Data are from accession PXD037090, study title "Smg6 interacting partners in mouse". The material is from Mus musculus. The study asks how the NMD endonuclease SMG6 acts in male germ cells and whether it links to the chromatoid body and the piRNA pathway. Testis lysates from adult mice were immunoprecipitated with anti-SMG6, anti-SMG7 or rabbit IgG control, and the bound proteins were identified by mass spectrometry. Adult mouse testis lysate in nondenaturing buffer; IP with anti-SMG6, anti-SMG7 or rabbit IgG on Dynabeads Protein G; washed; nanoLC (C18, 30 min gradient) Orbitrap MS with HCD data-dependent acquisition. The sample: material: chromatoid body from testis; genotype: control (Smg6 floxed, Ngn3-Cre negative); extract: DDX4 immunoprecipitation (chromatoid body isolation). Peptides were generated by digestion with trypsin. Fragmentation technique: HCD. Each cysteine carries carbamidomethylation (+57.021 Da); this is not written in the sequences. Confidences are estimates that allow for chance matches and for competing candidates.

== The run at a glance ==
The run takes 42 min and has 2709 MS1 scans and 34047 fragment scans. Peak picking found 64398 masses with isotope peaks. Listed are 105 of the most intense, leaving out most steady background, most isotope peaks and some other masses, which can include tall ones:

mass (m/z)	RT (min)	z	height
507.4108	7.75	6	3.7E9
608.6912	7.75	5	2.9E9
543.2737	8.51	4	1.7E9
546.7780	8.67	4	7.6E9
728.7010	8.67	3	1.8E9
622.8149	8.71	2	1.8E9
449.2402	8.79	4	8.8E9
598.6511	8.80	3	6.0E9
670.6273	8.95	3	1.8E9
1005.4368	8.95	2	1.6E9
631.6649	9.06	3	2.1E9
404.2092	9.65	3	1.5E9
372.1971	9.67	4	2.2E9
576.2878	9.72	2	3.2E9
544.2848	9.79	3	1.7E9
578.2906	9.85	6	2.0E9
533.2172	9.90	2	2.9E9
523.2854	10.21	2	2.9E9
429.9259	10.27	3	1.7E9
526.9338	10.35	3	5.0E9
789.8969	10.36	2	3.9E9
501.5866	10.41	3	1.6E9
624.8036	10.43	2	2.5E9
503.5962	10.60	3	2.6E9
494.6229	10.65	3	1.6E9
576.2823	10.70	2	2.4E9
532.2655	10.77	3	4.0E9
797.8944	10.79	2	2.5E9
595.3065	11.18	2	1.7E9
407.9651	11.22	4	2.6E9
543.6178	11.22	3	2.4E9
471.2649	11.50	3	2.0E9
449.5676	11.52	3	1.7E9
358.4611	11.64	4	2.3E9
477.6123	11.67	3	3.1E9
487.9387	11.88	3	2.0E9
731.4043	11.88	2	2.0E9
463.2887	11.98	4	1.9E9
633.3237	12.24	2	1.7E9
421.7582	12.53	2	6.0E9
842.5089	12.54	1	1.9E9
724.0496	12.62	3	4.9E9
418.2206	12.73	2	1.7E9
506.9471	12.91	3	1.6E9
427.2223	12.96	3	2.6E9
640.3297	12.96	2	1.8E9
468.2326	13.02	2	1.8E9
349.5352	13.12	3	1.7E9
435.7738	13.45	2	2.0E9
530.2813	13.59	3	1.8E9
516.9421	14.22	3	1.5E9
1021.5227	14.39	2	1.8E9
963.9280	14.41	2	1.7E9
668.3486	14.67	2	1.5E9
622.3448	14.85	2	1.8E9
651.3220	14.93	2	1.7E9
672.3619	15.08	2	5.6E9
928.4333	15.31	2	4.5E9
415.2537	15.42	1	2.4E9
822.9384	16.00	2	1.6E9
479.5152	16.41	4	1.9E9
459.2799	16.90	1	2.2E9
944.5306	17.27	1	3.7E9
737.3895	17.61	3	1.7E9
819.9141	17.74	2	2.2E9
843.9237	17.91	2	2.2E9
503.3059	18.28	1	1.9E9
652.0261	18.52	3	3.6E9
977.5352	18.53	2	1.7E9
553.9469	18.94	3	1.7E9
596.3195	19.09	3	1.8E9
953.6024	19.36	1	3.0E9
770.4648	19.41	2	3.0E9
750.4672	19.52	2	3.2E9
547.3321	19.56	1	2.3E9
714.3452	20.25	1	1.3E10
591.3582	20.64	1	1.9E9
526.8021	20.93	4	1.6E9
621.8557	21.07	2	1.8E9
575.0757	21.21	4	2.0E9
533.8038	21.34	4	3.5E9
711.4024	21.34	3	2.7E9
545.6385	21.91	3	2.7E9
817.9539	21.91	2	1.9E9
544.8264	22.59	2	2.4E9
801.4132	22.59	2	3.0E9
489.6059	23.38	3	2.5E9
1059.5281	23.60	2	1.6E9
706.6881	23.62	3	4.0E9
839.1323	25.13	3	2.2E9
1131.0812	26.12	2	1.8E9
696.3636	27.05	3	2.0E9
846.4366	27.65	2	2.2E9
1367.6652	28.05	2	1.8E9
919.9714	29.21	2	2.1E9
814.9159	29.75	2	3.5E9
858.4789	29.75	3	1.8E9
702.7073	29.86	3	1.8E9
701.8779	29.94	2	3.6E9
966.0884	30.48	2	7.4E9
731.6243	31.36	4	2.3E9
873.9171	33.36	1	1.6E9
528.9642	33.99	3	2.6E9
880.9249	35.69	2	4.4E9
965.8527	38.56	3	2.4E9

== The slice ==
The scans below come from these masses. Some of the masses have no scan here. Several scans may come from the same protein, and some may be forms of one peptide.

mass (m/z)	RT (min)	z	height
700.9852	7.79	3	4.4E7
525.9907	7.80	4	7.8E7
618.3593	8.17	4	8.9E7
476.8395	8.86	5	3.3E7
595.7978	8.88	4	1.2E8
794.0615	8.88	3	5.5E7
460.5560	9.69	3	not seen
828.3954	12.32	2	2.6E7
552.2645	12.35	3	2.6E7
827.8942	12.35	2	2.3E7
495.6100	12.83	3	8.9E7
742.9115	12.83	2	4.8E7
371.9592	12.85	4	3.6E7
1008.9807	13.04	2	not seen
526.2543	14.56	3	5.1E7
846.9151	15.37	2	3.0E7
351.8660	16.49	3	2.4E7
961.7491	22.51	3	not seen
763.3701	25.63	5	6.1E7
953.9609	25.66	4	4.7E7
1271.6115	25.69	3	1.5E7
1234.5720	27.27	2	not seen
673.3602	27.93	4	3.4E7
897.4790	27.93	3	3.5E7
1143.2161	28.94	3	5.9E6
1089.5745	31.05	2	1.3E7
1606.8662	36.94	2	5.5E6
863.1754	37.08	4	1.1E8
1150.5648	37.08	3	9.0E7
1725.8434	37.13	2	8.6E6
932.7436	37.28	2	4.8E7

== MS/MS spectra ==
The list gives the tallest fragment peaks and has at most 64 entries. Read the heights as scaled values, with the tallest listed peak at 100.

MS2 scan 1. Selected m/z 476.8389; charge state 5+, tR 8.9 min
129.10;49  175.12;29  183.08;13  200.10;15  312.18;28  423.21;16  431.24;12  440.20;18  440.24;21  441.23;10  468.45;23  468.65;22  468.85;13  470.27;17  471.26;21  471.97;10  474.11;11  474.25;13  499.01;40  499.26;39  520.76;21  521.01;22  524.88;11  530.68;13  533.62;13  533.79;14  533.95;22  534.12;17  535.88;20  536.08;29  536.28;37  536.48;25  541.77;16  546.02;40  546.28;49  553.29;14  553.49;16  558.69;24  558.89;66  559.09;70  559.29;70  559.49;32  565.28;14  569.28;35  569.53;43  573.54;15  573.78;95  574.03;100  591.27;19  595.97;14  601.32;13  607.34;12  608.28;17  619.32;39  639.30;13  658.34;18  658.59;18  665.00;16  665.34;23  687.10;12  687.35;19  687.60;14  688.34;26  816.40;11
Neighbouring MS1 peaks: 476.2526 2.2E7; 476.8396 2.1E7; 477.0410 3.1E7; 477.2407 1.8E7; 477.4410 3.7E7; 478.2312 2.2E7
Possible sequences:
1. AQTSHANLRADAEKAQEQQQR [0.90]
Explained peaks:
ion	m/z
y4	559.29
y16+++	619.32
y1	175.12
y5	688.34
y17+++ iso1	665.34
y17+++	665.00
b2	200.10
b2-NH3	183.08
y3	431.24
y6	816.40

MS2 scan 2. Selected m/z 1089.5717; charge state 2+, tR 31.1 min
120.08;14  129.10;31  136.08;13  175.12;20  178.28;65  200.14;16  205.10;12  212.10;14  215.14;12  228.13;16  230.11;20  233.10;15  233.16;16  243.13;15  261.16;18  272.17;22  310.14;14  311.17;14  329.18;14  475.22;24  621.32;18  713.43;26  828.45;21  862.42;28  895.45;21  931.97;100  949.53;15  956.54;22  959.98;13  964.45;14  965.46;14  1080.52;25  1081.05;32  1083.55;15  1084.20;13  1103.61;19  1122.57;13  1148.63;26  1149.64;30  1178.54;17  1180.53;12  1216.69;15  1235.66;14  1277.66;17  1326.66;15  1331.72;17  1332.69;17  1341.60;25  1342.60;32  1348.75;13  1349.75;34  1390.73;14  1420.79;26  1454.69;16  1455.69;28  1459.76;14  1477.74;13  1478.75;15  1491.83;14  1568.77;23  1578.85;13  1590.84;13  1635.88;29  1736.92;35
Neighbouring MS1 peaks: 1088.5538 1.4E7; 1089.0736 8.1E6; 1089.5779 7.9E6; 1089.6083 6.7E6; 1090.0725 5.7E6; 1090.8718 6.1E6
Possible sequences:
1. TMLELLNQLDGFEATKNIK [0.90]
Explained peaks:
ion	m/z
p-NH3++	1081.05
y1-H2O	129.10
b4	475.22
b2	233.10
y13 iso1	1478.75
y13-H2O	1459.76
y11	1235.66
imm F	120.08
b17++	959.98
y10	1122.57
y13	1477.74
y14	1590.84
a2	205.10

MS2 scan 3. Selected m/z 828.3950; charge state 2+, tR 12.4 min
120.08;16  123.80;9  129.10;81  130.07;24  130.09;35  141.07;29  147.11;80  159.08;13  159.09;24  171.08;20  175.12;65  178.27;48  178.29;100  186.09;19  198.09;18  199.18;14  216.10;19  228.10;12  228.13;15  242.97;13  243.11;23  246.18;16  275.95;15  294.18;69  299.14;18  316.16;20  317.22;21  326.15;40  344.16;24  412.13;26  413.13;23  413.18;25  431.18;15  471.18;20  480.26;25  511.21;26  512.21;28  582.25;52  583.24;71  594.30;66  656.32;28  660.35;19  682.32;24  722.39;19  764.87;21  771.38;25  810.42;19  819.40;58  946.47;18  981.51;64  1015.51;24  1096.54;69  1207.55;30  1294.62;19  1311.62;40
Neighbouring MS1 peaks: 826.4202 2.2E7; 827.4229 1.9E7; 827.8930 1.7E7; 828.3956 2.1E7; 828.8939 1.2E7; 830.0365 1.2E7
Possible sequences:
1. GGAGTSQDGTTKNWFK with an M+1 precursor [0.99]
Explained peaks:
ion	m/z
y1-H2O	129.10
y1	147.11
y2	294.18
y9	1096.54
y4	594.30
y8	981.51
b5-H2O	326.15
y11	1311.62
y1-NH3	130.09
int(GT-H2O)	141.07
y11++	656.32
y3	480.26
b5	344.16
imm W	159.09
b4	243.11
a5	316.16
y11-NH3	1294.62
y5	722.39
int(SQ)	216.10
b3	186.09
int(SQ-H2O)	198.09
imm F	120.08
int(GT)	159.08

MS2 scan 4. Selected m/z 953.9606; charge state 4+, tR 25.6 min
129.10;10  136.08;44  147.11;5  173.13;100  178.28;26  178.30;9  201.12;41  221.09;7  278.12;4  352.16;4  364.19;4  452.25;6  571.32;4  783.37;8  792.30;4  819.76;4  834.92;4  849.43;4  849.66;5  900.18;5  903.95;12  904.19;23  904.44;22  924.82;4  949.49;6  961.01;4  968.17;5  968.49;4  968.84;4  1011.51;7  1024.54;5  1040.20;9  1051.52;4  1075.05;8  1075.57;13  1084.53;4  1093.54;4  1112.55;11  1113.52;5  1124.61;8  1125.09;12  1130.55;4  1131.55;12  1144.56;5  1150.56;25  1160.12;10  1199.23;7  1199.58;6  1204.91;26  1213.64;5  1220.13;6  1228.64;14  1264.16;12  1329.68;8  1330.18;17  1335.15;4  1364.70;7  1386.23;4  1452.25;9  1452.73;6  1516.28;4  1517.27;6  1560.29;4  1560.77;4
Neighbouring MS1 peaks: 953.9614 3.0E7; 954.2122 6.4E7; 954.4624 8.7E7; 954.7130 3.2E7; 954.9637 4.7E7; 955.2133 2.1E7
Possible sequences:
1. TVYGGGCSEMLMAHAVTQLANRTPGKEAVAMESFAK [0.99]
Explained peaks:
ion	m/z
a2	173.13
imm Y	136.08
b2	201.12
y34+++	1204.91
y33+++	1150.56
y25++ iso1	1330.18
y23++	1228.64
y17++	903.95
y32+++	1131.55
y24++	1264.16
y31+++	1112.55
y22++	1160.12
y1-H2O	129.10
y29+++	1040.20
y25++	1329.68
y21++	1124.61
y7	783.37
y20++	1075.05
b34+++	1199.23
y13	1364.70
int(YG)	221.09
y4	452.25
y23-NH3++	1220.13
y27+++	968.17
y1	147.11
y19++	1024.54
y26++	1386.23
b3	364.19
y30+++	1093.54
y28++	1516.28

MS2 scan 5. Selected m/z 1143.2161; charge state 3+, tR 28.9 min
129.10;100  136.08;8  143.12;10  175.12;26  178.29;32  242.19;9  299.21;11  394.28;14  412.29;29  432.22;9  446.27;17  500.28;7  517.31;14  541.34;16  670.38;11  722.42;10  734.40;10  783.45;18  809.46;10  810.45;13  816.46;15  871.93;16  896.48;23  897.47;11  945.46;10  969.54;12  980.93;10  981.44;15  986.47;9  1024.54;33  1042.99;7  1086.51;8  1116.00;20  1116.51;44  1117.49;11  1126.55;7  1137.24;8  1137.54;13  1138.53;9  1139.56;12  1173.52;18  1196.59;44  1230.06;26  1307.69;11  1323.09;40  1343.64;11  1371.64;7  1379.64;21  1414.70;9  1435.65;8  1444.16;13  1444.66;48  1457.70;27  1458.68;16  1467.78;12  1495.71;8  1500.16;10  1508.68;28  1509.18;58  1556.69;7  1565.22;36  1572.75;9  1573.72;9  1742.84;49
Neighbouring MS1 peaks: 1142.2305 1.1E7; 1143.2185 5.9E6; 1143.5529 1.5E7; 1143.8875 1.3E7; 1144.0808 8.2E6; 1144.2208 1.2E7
Possible sequences:
1. GLKLEELWLDRNPMCDNFGDQSSYISAIR [0.99]
Explained peaks:
ion	m/z
y25++ iso1	1509.18
y19++ iso1	1116.51
y11	1196.59
y22++	1323.09
y26++	1565.22
y9	1024.54
b4	412.29
y25++	1508.68
y13	1457.70
y1	175.12
y21++	1230.06
y8	896.48
y23++	1379.64
y19++	1116.00
y20++	1173.52
b7	783.45
y4	446.27
b5	541.34
b4-H2O	394.28
p-NH3+++	1137.54
y24++	1444.16
b12	1467.78
y10	1139.56
b8	969.54
y12	1343.64
b3	299.21
b6	670.38
y7	809.46
y17++	980.93
y25-NH3++	1500.16
b12++	734.40
y6	722.42
a2	143.12
int(LK)	242.19
y24-NH3++	1435.65
y27+++	1086.51
imm Y	136.08
b17++	1042.99
y26-NH3++	1556.69

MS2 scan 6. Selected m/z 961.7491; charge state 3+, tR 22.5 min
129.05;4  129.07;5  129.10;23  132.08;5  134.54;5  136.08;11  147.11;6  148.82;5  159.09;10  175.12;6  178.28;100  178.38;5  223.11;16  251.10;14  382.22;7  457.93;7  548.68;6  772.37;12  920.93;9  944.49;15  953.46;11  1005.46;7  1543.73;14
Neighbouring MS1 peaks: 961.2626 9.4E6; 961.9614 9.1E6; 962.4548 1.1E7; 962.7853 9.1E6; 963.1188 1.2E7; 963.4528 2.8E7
Possible sequences:
1. SYASSSTDEDPAEPEDLEHFEETVAK [0.60]
Explained peaks:
ion	m/z
y1-H2O	129.10
a2	223.11
y13	1543.73
b2	251.10
y13++	772.37
imm Y	136.08
y1	147.11

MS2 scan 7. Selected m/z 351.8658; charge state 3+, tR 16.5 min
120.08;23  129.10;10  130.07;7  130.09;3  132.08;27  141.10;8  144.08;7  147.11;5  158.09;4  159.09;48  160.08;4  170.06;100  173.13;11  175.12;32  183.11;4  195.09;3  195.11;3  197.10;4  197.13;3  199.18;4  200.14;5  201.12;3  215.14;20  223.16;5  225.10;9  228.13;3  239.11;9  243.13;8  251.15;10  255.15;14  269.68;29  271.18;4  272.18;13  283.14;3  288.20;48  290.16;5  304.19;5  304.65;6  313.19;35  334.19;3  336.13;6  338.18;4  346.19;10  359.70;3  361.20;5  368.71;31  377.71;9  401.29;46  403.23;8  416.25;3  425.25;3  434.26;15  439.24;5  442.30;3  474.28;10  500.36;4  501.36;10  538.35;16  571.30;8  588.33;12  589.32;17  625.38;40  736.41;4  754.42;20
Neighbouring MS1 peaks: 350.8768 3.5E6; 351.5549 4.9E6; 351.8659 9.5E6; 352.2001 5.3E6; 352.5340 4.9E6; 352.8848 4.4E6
Possible sequences:
1. WLESHLLR [0.99]
Explained peaks:
ion	m/z
imm W	159.09
y2	288.20
y3	401.29
y5	625.38
y5++	313.19
y1	175.12
y6-H2O++	368.71
y4++	269.68
int(LE-CO)	215.14
y6	754.42
y4	538.35
y7++	434.26
a2	272.18
p-NH3+++	346.19
int(HL)	251.15
int(SH)	225.10
y6++	377.71
int(LE)	243.13
int(HL-CO)	223.16
y5-H2O++	304.19
y6-H2O	736.41
y1-NH3	158.09
y2-NH3	271.18
int(SHL)	338.18
int(SH-CO)	197.10
y7-H2O++	425.25

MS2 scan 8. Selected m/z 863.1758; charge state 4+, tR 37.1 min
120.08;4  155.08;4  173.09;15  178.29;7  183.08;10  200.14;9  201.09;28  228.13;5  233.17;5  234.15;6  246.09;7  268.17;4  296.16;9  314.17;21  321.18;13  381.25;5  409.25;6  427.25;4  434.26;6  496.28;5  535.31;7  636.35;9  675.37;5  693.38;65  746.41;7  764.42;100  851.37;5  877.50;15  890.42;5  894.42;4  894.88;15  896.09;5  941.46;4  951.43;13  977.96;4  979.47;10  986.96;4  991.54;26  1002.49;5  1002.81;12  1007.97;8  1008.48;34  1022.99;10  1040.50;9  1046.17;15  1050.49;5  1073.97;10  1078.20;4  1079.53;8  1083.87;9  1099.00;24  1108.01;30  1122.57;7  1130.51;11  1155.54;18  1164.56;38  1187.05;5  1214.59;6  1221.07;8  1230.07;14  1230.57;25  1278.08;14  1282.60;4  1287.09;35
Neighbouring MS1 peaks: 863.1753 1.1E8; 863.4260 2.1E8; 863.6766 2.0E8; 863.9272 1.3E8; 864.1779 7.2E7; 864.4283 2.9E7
Possible sequences:
1. EALLSSAVDHGSDEARFWQDLMNIAGTTLSSK [0.90]
Explained peaks:
ion	m/z
y8	764.42
y7	693.38
b21++	1164.56
b23++	1287.09
y28+++	1008.48
b20++	1108.01
b2	201.09
y10	991.54
b22++ iso1	1230.57
b20-H2O++	1099.00
b3	314.17
b21-H2O++	1155.54
y9	877.50
y29+++	1046.17
a2	173.09
b22++	1230.07
b23-H2O++	1278.08
y3	321.18
y27+++	979.47
b2-H2O	183.08
y30+++	1083.87
y6	636.35
int(NI-CO)	200.14
b3-H2O	296.16
b22-H2O++	1221.07
y5	535.31
int(MN)	246.09
y11	1122.57
y8-H2O	746.41
y2	234.15
b4-H2O	409.25
y4	434.26
y7-H2O	675.37
y10++	496.28
int(NI)	228.13
b24+++	896.09
b19++	1050.49
b18-NH3++	977.96
b13	1282.60
b4	427.25
imm F	120.08

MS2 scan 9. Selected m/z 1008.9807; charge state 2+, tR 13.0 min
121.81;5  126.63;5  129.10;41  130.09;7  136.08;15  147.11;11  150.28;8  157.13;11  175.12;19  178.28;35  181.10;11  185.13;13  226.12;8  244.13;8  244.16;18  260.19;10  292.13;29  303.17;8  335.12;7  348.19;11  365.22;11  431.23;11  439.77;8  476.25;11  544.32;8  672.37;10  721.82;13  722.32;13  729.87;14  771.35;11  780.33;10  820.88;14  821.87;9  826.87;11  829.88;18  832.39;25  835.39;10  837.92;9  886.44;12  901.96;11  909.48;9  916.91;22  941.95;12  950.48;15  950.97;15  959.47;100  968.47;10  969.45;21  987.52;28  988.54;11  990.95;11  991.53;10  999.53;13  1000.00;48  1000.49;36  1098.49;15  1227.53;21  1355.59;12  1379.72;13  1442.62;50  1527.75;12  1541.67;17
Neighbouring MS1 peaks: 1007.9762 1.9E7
Possible sequences:
1. ALYQVSQEEHCQLQQR [0.99]
Explained peaks:
ion	m/z
y11	1442.62
y6	832.39
y14++	916.91
y9	1227.53
y7	969.45
y1	175.12
y12	1541.67
imm Y	136.08
y8	1098.49
y11++ iso1	722.32
b2	185.13
y11++	721.82
y10	1355.59
b4	476.25
y12++	771.35
b3	348.19
y13-NH3++	826.87
a2	157.13
y3	431.23
y13++	835.39
y5	672.37
y2	303.17
y4	544.32

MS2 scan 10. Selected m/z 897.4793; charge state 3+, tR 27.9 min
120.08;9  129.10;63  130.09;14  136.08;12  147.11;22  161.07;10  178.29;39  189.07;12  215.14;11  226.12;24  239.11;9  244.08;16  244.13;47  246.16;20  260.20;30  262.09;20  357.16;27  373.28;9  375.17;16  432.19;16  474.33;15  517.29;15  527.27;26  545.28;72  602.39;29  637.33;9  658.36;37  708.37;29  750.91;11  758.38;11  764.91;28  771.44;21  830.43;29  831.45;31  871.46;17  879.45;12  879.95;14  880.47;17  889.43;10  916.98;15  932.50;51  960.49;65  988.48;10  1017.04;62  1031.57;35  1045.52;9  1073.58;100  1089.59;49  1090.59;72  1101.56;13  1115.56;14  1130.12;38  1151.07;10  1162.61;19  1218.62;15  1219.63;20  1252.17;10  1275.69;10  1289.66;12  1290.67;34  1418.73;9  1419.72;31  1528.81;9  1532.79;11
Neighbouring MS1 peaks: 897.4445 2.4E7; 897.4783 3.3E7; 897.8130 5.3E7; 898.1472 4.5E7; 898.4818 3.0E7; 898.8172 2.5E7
Possible sequences:
1. GMDKILLSSGRDAALMVTNDGATILK [0.99]
Explained peaks:
ion	m/z
y21++	1073.58
b5	545.28
y19++	960.49
y1-H2O	129.10
y20++	1017.04
y9	932.50
int(DK)	244.13
y22++	1130.12
b6	658.36
y10	1031.57
y8	831.45
y2	260.20
b14++	708.37
b16++	830.43
y6	602.39
b15++	764.91
b5-H2O	527.27
y1	147.11
b7	771.44
y11	1162.61
b17-NH3++	871.46
int(MDK)	375.17
b4	432.19
y18++	916.98
y4	474.33
b17++	879.95
y1-NH3	130.09
b2	189.07
y15	1532.79
y15-NH3++	758.38
int(TI)	215.14
b23-NH3++	1151.07
y12	1275.69
a2	161.07
y3	373.28
b15	1528.81
b12++	637.33

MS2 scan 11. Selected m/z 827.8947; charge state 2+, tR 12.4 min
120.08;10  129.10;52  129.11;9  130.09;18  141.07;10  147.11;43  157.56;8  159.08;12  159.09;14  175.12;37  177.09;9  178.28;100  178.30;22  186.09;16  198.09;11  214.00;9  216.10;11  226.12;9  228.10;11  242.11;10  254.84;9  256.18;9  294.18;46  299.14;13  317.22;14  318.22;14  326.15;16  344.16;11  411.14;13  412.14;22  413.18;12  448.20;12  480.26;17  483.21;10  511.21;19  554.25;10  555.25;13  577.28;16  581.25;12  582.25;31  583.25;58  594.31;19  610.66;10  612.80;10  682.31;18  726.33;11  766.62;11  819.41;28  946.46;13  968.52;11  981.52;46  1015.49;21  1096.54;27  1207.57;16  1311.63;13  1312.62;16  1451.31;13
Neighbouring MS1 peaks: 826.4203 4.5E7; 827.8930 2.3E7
Possible sequences:
1. GGAGTSQDGTTKNWFK [0.99]
Explained peaks:
ion	m/z
y1-H2O	129.10
y8	981.52
y2	294.18
y1	147.11
y9	1096.54
y4	594.31
y1-NH3	130.09
y3	480.26
y10-NH3	1207.57
b3	186.09
y11 iso1	1312.62
b5-H2O	326.15
y4-NH3	577.28
imm W	159.09
y11	1311.63
b6-H2O	413.18
b5	344.16
imm F	120.08
y10++	612.80

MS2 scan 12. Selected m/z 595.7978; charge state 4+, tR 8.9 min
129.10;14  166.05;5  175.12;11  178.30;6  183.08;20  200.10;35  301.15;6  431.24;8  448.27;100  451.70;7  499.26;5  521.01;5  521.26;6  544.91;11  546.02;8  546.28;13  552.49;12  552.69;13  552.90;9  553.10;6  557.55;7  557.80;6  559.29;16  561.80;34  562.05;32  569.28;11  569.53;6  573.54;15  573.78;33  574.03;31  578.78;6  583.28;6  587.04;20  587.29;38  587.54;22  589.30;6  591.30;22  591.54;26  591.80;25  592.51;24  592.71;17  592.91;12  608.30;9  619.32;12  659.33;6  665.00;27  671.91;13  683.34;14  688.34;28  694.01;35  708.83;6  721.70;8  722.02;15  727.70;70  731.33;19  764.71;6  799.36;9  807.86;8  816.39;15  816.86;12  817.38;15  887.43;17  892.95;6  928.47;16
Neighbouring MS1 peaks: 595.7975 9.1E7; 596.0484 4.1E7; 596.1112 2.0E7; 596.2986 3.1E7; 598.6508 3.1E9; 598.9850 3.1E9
Same neutral mass as scan 1, in a different charge state and at about the same time. Recurring here: that scan's b2, y1, y3, y4, y5, y6, y16+++ and y17+++.
Possible sequences:
1. AQTSHANLRADAEKAQEQQQR [0.99]
Explained peaks:
ion	m/z
y19+++	727.70
y18+++	694.01
b2	200.10
y5	688.34
y17+++	665.00
p-NH3++++	591.54
p-NH3++++ iso1	591.80
p-H2O++++	591.30
b2-NH3	183.08
y7	887.43
y16++	928.47
y4	559.29
y6	816.39
y19++++ iso1	546.28
y16+++	619.32
y1	175.12
y10++	608.30
y6-NH3	799.36
y19++++	546.02
y3	431.24
b3	301.15
b11++	583.28
y15++	892.95
y8-H2O++	499.26

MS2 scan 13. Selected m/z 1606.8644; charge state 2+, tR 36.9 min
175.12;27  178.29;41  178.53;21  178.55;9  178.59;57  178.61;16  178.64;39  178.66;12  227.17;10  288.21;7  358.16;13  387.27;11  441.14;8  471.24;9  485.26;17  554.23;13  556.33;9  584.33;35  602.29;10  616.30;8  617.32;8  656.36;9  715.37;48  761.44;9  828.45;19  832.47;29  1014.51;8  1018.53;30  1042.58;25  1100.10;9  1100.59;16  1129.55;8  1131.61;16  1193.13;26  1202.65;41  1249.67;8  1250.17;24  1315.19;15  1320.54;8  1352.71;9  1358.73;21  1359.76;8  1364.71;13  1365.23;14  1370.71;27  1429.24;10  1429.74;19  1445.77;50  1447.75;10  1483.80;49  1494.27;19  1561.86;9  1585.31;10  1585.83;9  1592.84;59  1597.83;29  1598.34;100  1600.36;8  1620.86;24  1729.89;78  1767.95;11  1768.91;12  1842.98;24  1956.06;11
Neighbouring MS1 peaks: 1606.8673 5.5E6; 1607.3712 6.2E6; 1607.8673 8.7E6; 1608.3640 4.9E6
Possible sequences:
1. LIEEVMIGEDKLIHFSGVALGEACTIVLR [0.90]
Explained peaks:
ion	m/z
p-NH3++	1598.34
y16	1729.89
y15	1592.84
y14	1445.77
b13	1483.80
b6	715.37
y11	1202.65
b5	584.33
y9	1018.53
p-H2O++	1597.83
y7	832.47
b12	1370.71
y1	175.12
y22++	1193.13
y19++	1042.58
y17	1842.98
b14	1620.86
y13	1358.73
y26++ iso1	1429.74
b7	828.45
b4	485.26
y10	1131.61
y24++	1315.19
y25++	1364.71
int(EEV)	358.16
y18	1956.06
b15	1767.95
y3	387.27
b2	227.17
y26++	1429.24
y6	761.44
int(IEEV)	471.24
b12-H2O	1352.71
a5	556.33
y20++	1100.10
b10	1129.55
b9	1014.51
y23++	1249.67
y2	288.21

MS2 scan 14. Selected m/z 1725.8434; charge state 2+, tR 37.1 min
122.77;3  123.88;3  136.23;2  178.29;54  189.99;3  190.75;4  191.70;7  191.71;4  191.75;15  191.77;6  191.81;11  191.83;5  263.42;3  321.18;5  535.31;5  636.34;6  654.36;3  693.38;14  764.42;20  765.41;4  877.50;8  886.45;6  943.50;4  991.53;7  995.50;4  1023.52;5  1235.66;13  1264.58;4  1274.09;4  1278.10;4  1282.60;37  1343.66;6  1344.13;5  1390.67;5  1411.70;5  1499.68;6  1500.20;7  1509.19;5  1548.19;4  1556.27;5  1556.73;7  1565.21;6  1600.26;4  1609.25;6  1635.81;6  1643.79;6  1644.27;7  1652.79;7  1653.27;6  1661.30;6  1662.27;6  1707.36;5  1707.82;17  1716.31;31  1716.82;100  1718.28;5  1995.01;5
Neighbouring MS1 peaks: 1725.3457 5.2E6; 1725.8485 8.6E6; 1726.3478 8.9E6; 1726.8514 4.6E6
Possible sequences:
1. EALLSSAVDHGSDEARFWQ[Deamidated]DLMNIAGTTLSSK [0.45]
2. EALLSSAVDHGSDEARFWQDLMNIAGTTLSSK with an M+1 precursor [0.45]
Either deamidation, or the instrument picked a heavier isotope.
Explained peaks under the best match:
ion	m/z
p-H2O++	1716.82
b13	1282.60
y8	764.42
y7	693.38
y12	1235.66
y9	877.50
b28-H2O++	1500.20
b31-NH3++	1644.27
b29-H2O++	1556.73
b31++	1652.79
y10	991.53
b31-H2O++	1643.79
y31++	1661.30
b9	886.45
b30++	1609.25
b24++	1344.13
y3	321.18
b10	1023.52
y5	535.31
b28++	1509.19
b13-H2O	1264.58
b30-H2O++	1600.26
y23-H2O++	1274.09

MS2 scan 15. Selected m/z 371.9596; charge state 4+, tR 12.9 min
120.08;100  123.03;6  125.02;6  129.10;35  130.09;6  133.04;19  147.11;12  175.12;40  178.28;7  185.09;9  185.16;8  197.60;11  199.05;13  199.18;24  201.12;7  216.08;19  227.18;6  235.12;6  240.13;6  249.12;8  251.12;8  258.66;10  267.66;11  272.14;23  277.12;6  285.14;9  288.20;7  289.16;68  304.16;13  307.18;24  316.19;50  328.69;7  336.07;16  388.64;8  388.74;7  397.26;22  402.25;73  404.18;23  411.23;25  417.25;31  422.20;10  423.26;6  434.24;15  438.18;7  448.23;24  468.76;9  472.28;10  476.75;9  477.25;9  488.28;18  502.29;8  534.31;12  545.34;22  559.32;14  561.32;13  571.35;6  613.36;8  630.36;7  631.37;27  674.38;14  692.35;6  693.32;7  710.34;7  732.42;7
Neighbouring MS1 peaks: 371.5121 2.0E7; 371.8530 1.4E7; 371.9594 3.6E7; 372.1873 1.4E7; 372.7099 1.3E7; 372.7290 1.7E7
Possible sequences:
1. ILKHGINCFINR [0.99]
Explained peaks:
ion	m/z
imm F	120.08
y3	402.25
y2	289.16
y1	175.12
a2	199.18
y2-NH3	272.14
imm C(cam)	133.04
b8++	468.76
b7++	388.74
b2	227.18
Looks chimeric with: HFHMICIR (3+), giving b2 285.14, y2 288.20, b3 422.20, y3 448.23, y4 561.32, y5 692.35

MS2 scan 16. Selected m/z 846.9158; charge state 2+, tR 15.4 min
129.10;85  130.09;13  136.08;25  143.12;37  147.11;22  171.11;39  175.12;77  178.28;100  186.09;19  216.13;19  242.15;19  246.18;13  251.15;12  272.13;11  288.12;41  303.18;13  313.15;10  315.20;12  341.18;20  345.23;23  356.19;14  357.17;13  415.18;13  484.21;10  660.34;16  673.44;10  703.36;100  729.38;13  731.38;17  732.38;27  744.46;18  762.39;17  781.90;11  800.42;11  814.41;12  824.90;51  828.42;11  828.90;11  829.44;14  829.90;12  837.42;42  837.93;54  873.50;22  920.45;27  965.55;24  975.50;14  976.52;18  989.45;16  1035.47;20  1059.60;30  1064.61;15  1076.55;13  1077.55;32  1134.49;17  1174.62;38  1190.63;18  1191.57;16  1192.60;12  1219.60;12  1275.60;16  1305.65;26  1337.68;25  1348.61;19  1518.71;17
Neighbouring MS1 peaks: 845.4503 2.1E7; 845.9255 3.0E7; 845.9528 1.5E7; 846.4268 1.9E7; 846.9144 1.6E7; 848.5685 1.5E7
Possible sequences:
1. TADLTRDSEVMEVAR [0.99]
Explained peaks:
ion	m/z
y12++	703.36
y1	175.12
b3	288.12
y8	920.45
y3	345.23
y9	1035.47
b12	1348.61
b14	1518.71
b9	989.45
y11-NH3	1275.60
y10	1191.57
Looks chimeric with: AVANYDSVEAGEKLVK (2+), giving y1 147.11, b2 171.11, b3 242.15, y2 246.18, b4 356.19, y7 744.46, y8 873.50, y10 1059.60

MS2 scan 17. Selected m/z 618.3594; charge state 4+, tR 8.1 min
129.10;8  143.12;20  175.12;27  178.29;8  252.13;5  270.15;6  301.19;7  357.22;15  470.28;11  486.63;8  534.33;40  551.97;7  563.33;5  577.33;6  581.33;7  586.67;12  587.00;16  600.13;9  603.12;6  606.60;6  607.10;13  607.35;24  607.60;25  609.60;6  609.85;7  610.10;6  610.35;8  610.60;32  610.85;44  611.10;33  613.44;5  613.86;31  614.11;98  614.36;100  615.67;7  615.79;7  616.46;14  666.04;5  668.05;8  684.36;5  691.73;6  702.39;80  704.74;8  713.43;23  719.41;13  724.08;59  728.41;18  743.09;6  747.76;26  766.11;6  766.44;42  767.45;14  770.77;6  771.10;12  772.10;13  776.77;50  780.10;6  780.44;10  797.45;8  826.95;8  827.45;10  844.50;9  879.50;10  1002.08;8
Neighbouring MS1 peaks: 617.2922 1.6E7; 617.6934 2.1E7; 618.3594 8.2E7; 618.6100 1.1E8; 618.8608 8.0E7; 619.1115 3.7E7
Possible sequences: unassigned

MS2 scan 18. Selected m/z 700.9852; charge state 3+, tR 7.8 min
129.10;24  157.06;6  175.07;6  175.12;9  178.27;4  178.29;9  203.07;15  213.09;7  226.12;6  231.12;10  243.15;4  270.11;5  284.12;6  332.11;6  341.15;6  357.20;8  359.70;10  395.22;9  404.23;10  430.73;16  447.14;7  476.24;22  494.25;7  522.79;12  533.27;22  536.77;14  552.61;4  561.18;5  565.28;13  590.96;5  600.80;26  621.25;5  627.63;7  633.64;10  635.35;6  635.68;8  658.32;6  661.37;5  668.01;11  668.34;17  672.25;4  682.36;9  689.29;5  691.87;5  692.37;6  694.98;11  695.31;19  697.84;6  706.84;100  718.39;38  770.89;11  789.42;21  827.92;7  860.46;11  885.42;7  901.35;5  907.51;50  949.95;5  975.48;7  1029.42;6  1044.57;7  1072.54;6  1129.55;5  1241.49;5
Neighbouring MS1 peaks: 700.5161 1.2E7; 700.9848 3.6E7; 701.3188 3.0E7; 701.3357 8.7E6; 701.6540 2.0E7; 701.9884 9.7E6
Possible sequences:
1. SDEDNKPDAGPDAAGKESAAR [0.99]
Explained peaks:
ion	m/z
y15++	706.84
y7	718.39
y13++	600.80
y5	533.27
y8	789.42
p-NH3+++	695.31
y9++	430.73
b2	203.07
y11++	536.77
y12++	565.28
y9	860.46
p-H2O+++	694.98
y16++	770.89
y7++	359.70
y4	404.23
y19+++	633.64
y1	175.12
y8++	395.22
int(PD)	213.09
y17++	827.92
b4	447.14
y18++	885.42
y10	975.48
int(PDAG)	341.15
y14++	658.32
int(PDA)	284.12
a2	175.07
b10	1029.42
y11	1072.54
int(AGP)	226.12
b3	332.11
y15-H2O++	697.84
b5	561.18
b8	901.35
b12++	621.25
b12	1241.49
y19++	949.95
y6	661.37
y12	1129.55
int(GPD)	270.11
b6-NH3	672.25
int(NK)	243.15

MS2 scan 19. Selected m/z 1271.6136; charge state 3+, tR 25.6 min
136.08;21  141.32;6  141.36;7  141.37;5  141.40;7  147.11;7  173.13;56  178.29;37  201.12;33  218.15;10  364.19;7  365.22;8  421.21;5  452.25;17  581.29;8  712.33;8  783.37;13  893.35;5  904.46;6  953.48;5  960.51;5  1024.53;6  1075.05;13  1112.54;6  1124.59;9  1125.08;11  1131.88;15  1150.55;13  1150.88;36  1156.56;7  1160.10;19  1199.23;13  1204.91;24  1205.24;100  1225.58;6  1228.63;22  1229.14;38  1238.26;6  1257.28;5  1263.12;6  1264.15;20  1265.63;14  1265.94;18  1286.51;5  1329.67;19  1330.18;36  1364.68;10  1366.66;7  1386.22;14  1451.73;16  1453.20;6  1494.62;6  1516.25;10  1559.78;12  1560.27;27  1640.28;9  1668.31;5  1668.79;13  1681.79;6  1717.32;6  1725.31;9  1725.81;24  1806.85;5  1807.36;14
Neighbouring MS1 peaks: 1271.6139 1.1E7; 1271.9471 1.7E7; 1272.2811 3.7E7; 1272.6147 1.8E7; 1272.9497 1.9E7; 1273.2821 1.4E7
The same neutral mass as scan 4, at another charge and at about the same time. The peaks in common include scan 4's y21++, y22++, y23++, y24++, y25++, y26++, y33+++ and y34+++.
Possible sequences:
1. TVYGGGCSEMLMAHAVTQLANRTPGKEAVAMESFAK [0.99]
Explained peaks:
ion	m/z
y34+++ iso1	1205.24
a2	173.13
y23++ iso1	1229.14
y33+++ iso1	1150.88
y25++ iso1	1330.18
b2	201.12
y29++ iso1	1560.27
y33++ iso1	1725.81
y34+++	1204.91
y23++	1228.63
imm Y	136.08
y24++	1264.15
y22++	1160.10
y25++	1329.67
p-NH3+++	1265.94
y4	452.25
y27++	1451.73
y34++ iso1	1807.36
y26++	1386.22
p-H2O+++	1265.63
y33+++	1150.55
y7	783.37
y20++	1075.05
y29++	1559.78
y13	1364.68
y28++	1516.25
y2	218.15
y21++	1124.59
y33++	1725.31
y3	365.22
y6	712.33
y5	581.29
y1	147.11
b3	364.19
y19++	1024.53
b14	1494.62
b4	421.21
y9	953.48
y34++	1806.85
y18++	960.51
y31++	1668.31
b9-H2O	893.35
b12	1286.51

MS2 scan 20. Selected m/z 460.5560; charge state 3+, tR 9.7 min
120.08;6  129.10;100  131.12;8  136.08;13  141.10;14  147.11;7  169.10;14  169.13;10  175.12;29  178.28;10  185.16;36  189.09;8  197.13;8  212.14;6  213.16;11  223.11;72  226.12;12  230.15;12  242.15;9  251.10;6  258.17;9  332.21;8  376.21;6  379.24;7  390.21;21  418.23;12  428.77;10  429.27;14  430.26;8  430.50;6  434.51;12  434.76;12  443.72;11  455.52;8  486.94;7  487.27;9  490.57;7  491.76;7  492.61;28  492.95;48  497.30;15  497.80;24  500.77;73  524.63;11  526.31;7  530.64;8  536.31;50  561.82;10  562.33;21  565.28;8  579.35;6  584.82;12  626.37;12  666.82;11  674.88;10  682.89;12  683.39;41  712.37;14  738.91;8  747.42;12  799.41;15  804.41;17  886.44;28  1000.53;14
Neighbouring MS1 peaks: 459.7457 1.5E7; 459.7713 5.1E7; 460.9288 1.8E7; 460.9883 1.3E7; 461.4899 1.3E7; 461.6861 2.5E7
Possible sequences:
1. SYGSVSSGETLHR [0.99]
Explained peaks:
ion	m/z
a2	223.11
y1	175.12
y8	886.44
y7	799.41
y6	712.37
imm Y	136.08
y8++	443.72
y11++	565.28
y4	526.31
b2	251.10

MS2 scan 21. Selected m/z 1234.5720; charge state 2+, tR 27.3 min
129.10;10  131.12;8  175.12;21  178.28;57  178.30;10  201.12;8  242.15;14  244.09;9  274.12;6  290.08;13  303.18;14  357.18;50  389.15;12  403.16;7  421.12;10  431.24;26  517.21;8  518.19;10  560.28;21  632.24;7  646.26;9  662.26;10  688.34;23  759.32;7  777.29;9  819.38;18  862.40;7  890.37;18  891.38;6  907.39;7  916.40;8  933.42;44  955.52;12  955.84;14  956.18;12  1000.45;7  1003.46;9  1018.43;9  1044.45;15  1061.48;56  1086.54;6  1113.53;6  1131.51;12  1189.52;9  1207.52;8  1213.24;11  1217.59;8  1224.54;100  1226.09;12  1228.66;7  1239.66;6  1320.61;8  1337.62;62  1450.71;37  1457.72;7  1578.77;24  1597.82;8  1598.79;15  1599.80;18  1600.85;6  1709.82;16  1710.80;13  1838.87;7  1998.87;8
Possible sequences:
1. LQDLCEMQLLYQNMQEQQR [0.99]
Explained peaks:
ion	m/z
y9	1224.54
y10	1337.62
y8	1061.48
b3	357.18
y7	933.42
y11	1450.71
y3	431.24
y12	1578.77
y5	688.34
y1	175.12
y4	560.28
b7	890.37
y6	819.38
y13	1709.82
y8-NH3	1044.45
y2	303.18
b2	242.15
int(CE)	290.08
int(DLC)	389.15
b9	1131.51
int(CEM)	421.12
int(DLCE)	518.19
int(QD)	244.09
b8	1018.43
y9-NH3	1207.52
y15	1998.87
y10-NH3	1320.61
int(QDLC)	517.21
y7-NH3	916.40
y14	1838.87
int(LCE)	403.16
int(LC)	274.12

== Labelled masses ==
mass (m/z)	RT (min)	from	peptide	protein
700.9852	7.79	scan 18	SDEDNKPDAGPDAAGKESAAR	Akap12
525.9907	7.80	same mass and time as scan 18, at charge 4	SDEDNKPDAGPDAAGKESAAR	Akap12
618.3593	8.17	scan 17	unknown	-
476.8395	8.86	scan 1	AQTSHANLRADAEKAQEQQQR	Rrbp1
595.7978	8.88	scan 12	AQTSHANLRADAEKAQEQQQR	Rrbp1
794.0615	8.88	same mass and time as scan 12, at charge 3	AQTSHANLRADAEKAQEQQQR	Rrbp1
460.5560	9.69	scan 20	SYGSVSSGETLHR	Ccdc136
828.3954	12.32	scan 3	GGAGTSQDGTTKNWFK with an M+1 precursor	Nxf1
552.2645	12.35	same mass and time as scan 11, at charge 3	GGAGTSQDGTTKNWFK	Nxf1
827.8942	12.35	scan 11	GGAGTSQDGTTKNWFK	Nxf1
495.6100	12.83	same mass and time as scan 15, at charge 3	ILKHGINCFINR	Cct2
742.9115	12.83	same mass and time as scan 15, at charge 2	ILKHGINCFINR	Cct2
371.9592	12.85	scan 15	ILKHGINCFINR	Cct2
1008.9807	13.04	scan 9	ALYQVSQEEHCQLQQR	Ccdc136
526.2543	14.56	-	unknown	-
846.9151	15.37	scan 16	TADLTRDSEVMEVAR	Akap12
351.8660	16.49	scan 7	WLESHLLR	Ccdc136
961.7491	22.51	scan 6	SYASSSTDEDPAEPEDLEHFEETVAK (uncertain)	Ccdc136, if the peptide is right
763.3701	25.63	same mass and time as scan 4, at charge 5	TVYGGGCSEMLMAHAVTQLANRTPGKEAVAMESFAK	Cct2
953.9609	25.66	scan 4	TVYGGGCSEMLMAHAVTQLANRTPGKEAVAMESFAK	Cct2
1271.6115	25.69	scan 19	TVYGGGCSEMLMAHAVTQLANRTPGKEAVAMESFAK	Cct2
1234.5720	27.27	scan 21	LQDLCEMQLLYQNMQEQQR	Ccdc136
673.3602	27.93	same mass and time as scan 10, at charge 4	GMDKILLSSGRDAALMVTNDGATILK	Cct2
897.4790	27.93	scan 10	GMDKILLSSGRDAALMVTNDGATILK	Cct2
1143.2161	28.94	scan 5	GLKLEELWLDRNPMCDNFGDQSSYISAIR	Nxf1
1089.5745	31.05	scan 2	TMLELLNQLDGFEATKNIK	Psmc5
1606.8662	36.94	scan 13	LIEEVMIGEDKLIHFSGVALGEACTIVLR	Cct2
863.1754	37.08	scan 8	EALLSSAVDHGSDEARFWQDLMNIAGTTLSSK	Cct2
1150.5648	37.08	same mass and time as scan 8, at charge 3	EALLSSAVDHGSDEARFWQDLMNIAGTTLSSK	Cct2
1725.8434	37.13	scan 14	EALLSSAVDHGSDEARFWQ[Deamidated]DLMNIAGTTLSSK (uncertain)	Cct2
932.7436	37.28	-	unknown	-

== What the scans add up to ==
- Scans 3, 5 and 11: 2 peptides of Nuclear RNA export factor 1 (Nxf1, Q99JX7). These scans cover residues 105-120 and 313-341 of its 618 residues.
- Scans 4, 8, 10, 13, 14, 15 and 19: 5 peptides of T-complex protein 1 subunit beta (Cct2, P80314). These scans cover residues 47-72, 139-170, 282-293, 348-376 and 406-441 of its 535 residues.
- Scans 7, 9, 20 and 21: 4 peptides of Coiled-coil domain-containing protein 136 (Ccdc136, Q3TVA9). These scans cover residues 266-273, 606-624, 812-824 and 860-875 of its 1136 residues. Scan 6 may belong here too.
- Scans 16 and 18: 2 peptides of A-kinase anchor protein 12 (Akap12, Q9WTQ5). These scans cover residues 1265-1279 and 1469-1489 of its 1684 residues.